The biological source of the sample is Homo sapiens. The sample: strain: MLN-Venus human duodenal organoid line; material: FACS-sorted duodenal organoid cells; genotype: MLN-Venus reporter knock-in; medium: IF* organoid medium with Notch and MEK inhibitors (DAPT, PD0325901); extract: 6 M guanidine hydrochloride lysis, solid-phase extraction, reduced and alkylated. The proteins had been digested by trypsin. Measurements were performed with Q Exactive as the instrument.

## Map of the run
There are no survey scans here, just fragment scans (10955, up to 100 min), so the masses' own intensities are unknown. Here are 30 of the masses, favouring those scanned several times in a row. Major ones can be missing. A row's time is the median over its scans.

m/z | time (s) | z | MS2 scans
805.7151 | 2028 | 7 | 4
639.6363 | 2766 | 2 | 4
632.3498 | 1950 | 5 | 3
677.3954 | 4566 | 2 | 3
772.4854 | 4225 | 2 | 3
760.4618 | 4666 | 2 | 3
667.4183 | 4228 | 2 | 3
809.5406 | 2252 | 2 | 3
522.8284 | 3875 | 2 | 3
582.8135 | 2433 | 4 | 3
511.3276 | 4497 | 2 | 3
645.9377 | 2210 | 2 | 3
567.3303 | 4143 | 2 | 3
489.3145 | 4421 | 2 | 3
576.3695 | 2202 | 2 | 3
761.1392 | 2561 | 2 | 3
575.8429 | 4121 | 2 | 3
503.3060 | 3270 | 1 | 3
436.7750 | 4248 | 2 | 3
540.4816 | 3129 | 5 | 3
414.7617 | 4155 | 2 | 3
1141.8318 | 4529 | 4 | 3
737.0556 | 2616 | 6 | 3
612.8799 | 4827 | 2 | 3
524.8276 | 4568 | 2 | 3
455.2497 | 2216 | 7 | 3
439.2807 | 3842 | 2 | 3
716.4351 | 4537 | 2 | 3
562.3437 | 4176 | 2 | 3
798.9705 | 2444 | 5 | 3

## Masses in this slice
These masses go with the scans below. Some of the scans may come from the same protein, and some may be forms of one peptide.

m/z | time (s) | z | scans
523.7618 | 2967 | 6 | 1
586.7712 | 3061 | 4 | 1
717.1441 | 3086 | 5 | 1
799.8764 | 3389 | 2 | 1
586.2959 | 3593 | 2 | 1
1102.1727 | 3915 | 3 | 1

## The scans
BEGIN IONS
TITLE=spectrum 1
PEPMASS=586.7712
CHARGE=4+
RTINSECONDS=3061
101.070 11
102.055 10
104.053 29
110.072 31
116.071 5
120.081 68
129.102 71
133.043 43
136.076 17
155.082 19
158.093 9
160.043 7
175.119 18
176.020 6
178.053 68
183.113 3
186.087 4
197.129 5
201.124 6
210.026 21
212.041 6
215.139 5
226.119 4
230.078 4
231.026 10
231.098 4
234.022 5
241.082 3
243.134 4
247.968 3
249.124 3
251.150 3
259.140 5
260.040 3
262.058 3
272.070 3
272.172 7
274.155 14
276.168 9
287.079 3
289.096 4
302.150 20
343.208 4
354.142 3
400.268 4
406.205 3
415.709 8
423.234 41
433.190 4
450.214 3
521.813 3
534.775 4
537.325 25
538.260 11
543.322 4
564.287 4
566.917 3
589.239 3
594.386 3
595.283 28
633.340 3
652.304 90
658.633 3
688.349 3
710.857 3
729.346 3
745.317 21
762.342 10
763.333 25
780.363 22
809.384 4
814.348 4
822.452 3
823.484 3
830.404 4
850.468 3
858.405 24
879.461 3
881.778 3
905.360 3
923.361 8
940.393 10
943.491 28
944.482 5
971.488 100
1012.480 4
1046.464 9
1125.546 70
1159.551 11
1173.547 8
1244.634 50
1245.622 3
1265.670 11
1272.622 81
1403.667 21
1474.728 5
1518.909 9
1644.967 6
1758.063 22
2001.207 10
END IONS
ID: GSC(cam)FHRIIPGFMC(cam)QGGDFTR as its M+1 isotope
How sure: 99%
Also possible: none in contention
From: Peptidyl-prolyl cis-trans isomerase A (PPIA, P62937) (or a close relative)
Interpreted peaks:
971.488 b8
652.304 y6
1272.622 b11
120.081 imm(F)
1244.634 a11
133.043 imm(C(cam))
423.234 y3
110.072 imm(H)
104.053 imm(M)
595.283 y5
943.491 a8
763.333 y7-NH3
858.405 b7
780.363 y7
1403.667 b12
745.317 b6
302.150 internal-PGF
155.082 internal-PG
175.119 y1
101.070 imm(Q)
538.260 y4
940.393 y8
158.093 y1-NH3
276.168 y2
923.361 y8-NH3
259.140 y2-NH3
289.096 internal-C(cam)Q
433.190 internal-PGFM
186.087 internal-QG
534.775 b9++
230.078 internal-GGD
830.404 a7
287.079 b3-H2O
249.124 internal-FT
406.205 y3-NH3

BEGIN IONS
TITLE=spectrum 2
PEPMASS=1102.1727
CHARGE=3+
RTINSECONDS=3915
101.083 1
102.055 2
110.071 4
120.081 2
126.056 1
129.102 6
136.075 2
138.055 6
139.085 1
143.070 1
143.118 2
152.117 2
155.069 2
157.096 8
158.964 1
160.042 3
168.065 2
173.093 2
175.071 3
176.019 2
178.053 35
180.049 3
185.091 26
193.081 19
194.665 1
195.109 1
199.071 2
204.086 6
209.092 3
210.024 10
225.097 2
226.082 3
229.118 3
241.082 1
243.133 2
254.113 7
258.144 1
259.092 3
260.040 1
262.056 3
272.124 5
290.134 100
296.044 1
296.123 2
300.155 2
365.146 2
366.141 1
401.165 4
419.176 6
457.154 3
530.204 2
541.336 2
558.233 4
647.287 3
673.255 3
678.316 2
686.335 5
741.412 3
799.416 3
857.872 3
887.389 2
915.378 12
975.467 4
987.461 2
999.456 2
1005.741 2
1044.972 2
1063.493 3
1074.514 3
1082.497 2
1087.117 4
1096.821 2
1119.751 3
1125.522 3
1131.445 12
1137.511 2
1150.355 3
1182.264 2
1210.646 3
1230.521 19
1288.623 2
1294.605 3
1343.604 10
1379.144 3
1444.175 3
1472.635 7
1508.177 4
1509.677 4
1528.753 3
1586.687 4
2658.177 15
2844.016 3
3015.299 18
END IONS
ID: HSGFEDELSEVLENQSSQAELKEAVEEPSS
How sure: 99%
Also possible: none in contention
From: Chromogranin-A (CHGA, P10645)
Interpreted peaks:
290.134 y3
185.091 internal-PS
1230.521 b11
193.081 y2
2658.177 b24
915.378 b8
1131.445 b10
1343.604 b12
157.096 internal-PS-CO
1472.635 b13
419.176 y4
272.124 y3-H2O
975.467 y9
558.233 b5
110.071 imm(H)
1586.687 b14
401.165 y4-H2O
1508.177 b27++
673.255 b6
259.092 internal-EE
175.071 y2-H2O
229.118 internal-EV
647.287 y6
857.872 b15++
1379.144 b25++
120.081 imm(F)
225.097 b2
1288.623 y12
530.204 y5-H2O
887.389 a8
300.155 internal-EAV
243.133 internal-EL
102.055 imm(E)
241.082 internal-EE-H2O
258.144 internal-KE

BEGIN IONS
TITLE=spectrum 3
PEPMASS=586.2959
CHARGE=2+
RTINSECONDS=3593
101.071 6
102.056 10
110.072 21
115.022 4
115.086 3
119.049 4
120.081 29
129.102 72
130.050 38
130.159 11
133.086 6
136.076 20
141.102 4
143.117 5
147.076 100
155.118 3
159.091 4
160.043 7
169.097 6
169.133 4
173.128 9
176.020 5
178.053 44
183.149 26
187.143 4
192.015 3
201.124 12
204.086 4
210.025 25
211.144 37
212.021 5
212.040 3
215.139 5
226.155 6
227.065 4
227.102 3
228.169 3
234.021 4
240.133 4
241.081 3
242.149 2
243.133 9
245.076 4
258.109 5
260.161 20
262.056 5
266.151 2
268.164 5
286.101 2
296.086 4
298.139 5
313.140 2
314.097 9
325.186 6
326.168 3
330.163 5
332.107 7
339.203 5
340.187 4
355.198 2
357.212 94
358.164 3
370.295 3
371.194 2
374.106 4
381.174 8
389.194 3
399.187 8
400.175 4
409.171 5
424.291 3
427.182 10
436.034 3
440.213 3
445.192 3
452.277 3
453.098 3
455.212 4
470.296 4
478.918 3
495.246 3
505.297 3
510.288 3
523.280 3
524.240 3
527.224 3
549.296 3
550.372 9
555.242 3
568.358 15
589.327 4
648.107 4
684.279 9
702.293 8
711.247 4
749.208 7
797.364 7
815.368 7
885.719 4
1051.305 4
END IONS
ID: EDSLEAGLPLQ
How sure: 99%
Also possible: none in contention
From: Chromogranin-A (CHGA, P10645)
Interpreted peaks:
147.076 y1
357.212 y3
130.050 y1-NH3
260.161 y2
427.182 b4-H2O
102.056 a1
314.097 b3-H2O
243.133 y2-NH3
684.279 b7-H2O
702.293 b7
797.364 b8-H2O
332.107 b3
101.071 imm(Q)
268.164 internal-GLP
330.163 internal-SLE
339.203 y3-H2O
258.109 internal-EAG
245.076 b2
470.296 y4
227.065 b2-H2O
340.187 y3-NH3
510.288 y5-NH3
445.192 b4
371.194 internal-LEAG
242.149 y2-H2O

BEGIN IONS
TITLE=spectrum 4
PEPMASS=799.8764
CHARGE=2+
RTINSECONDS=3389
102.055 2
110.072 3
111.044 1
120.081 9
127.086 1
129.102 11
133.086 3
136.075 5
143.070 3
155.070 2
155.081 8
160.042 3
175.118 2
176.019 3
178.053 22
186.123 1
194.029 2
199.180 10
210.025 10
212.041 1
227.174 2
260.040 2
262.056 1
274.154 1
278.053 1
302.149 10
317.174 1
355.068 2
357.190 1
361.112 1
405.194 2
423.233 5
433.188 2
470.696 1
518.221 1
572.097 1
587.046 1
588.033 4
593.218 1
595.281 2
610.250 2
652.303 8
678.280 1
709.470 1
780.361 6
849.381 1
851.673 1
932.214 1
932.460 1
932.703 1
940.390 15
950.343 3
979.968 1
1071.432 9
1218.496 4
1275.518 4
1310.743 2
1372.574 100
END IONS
ID: IIPGFMC(cam)QGGDFTR
How sure: 99%
Also possible: none in contention
From: Peptidyl-prolyl cis-trans isomerase A (PPIA, P62937) (or a close relative)
Interpreted peaks:
1372.574 y12
940.390 y8
199.180 a2
302.149 internal-PGF
1071.432 y9
120.081 imm(F)
652.303 y6
155.081 internal-PG
780.361 y7
423.233 y3
1275.518 y11
1218.496 y10
227.174 b2
175.118 y1
433.188 internal-PGFM
595.281 y5
678.280 y12-NH3++
127.086 internal-PG-CO
593.218 internal-PGFMC(cam)
470.696 y8++

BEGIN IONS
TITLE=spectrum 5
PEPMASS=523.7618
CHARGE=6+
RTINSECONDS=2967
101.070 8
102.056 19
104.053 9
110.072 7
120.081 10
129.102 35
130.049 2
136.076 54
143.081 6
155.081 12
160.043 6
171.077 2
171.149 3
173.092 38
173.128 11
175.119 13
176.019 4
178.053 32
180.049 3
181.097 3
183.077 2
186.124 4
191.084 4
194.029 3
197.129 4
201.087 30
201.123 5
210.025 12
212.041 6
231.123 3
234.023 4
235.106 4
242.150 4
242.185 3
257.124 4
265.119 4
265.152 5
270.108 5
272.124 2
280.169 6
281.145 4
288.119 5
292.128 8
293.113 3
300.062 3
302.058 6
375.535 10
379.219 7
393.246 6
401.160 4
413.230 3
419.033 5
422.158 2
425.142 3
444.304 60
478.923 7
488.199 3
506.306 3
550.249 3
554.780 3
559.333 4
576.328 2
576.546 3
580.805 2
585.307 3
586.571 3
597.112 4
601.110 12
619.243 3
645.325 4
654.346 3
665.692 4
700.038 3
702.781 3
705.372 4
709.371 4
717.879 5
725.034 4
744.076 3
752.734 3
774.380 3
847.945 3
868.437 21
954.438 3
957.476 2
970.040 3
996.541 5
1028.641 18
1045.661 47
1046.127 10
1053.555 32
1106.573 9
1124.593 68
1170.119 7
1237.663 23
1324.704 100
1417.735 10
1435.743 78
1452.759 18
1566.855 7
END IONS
ID: AEAESMYQIKYEELQSLAGKHGDDLRR
How sure: 99%
Also possible: none in contention
From: Keratin, type II cytoskeletal 8 (KRT8, P05787) (or a close relative)
Interpreted peaks:
1324.704 y12
1435.743 y13-NH3
1124.593 y10
444.304 y3
136.076 imm(Y)
173.092 a2
1053.555 y9
201.087 b2
1237.663 y11
868.437 y7
102.056 imm(E)
1452.759 y13
175.119 y1
173.128 internal-SL-CO
375.535 y10+++
104.053 imm(M)
1106.573 y10-H2O
101.070 imm(Q)
292.128 internal-YQ
1170.119 y20-NH3++
110.072 imm(H)
280.169 y4++
288.119 internal-AES
996.541 y8
270.108 internal-AES-H2O
717.879 y13-H2O++
201.123 internal-SL
559.333 y4
186.124 internal-GK
242.150 internal-QI
265.119 internal-YE-CO
847.945 y15++
425.142 internal-HGDD
619.243 b6
413.230 y11+++
550.249 internal-KYEE
488.199 b5
654.346 y12-NH3++
242.185 internal-IK
293.113 internal-YE
272.124 b3
183.077 b2-H2O
422.158 internal-YEE

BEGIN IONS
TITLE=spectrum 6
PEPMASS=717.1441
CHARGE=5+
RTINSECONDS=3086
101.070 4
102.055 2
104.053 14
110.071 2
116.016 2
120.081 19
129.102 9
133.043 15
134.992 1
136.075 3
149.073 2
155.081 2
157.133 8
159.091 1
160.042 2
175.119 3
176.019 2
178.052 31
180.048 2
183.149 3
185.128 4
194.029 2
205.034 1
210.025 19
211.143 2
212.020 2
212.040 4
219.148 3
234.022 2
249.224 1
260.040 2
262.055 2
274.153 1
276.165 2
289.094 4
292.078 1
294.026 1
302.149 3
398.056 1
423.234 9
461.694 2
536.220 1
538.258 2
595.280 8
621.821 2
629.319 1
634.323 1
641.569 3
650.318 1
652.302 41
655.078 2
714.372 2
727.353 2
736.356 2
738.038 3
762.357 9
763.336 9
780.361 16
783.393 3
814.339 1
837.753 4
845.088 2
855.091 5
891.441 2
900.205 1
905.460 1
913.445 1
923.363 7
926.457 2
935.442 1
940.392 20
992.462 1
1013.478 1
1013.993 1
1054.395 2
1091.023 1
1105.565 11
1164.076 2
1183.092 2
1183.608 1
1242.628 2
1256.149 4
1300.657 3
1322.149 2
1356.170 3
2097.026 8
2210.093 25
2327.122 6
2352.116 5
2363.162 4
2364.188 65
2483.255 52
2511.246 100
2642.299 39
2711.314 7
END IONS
Against scan 4, this peptide measures about 1982.95 Da heavier. The peaks in common include scan 4's y1, y3, y5, y6, y7 and y8. Moved by the same mass: that scan's b2 to 2210.093 (b20 here).
ID: ALSTGEKGFGYKGSC(cam)FHRIIPGFMC(cam)QGGDFTR
How sure: 90%
Also possible: none in contention
From: Peptidyl-prolyl cis-trans isomerase A (PPIA, P62937)
Interpreted peaks:
2511.246 b23
2364.188 b22
2483.255 a23
652.302 y6
2642.299 b24
2210.093 b20
940.392 y8
120.081 imm(F)
780.361 y7
133.043 imm(C(cam))
104.053 imm(M)
1105.565 b20++
762.357 y7-H2O
763.336 y7-NH3
423.234 y3
595.280 y5
157.133 a2
2097.026 b19
923.363 y8-NH3
837.753 b23+++
289.094 internal-C(cam)Q
185.128 b2
101.070 imm(Q)
183.149 internal-IP-CO
175.119 y1
136.075 imm(Y)
302.149 internal-PGF
110.071 imm(H)
538.258 y4
1054.395 y9-NH3
727.353 b8-NH3
461.694 y8-H2O++
102.055 imm(E)
155.081 internal-PG
276.165 y2
211.143 internal-IP
891.441 b9
292.078 internal-MC(cam)
992.462 b18++
536.220 y9++

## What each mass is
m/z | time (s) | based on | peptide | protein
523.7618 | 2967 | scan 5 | AEAESMYQIKYEELQSLAGKHGDDLRR | KRT8 (or a close relative)
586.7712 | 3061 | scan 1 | GSC(cam)FHRIIPGFMC(cam)QGGDFTR as its M+1 isotope | PPIA (or a close relative)
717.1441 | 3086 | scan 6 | ALSTGEKGFGYKGSC(cam)FHRIIPGFMC(cam)QGGDFTR | PPIA
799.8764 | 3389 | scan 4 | IIPGFMC(cam)QGGDFTR | PPIA (or a close relative)
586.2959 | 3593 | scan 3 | EDSLEAGLPLQ | CHGA
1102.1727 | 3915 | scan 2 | HSGFEDELSEVLENQSSQAELKEAVEEPSS | CHGA

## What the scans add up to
- Scans 1, 4 and 6: 3 peptides of Peptidyl-prolyl cis-trans isomerase A (PPIA, P62937). These scans cover residues 38-69 of its 165 residues. 2 of the peptides could also come from a close relative.
- Scans 2 and 3: 2 peptides of Chromogranin-A (CHGA, P10645). These scans cover residues 97-126 and 400-410 of its 457 residues.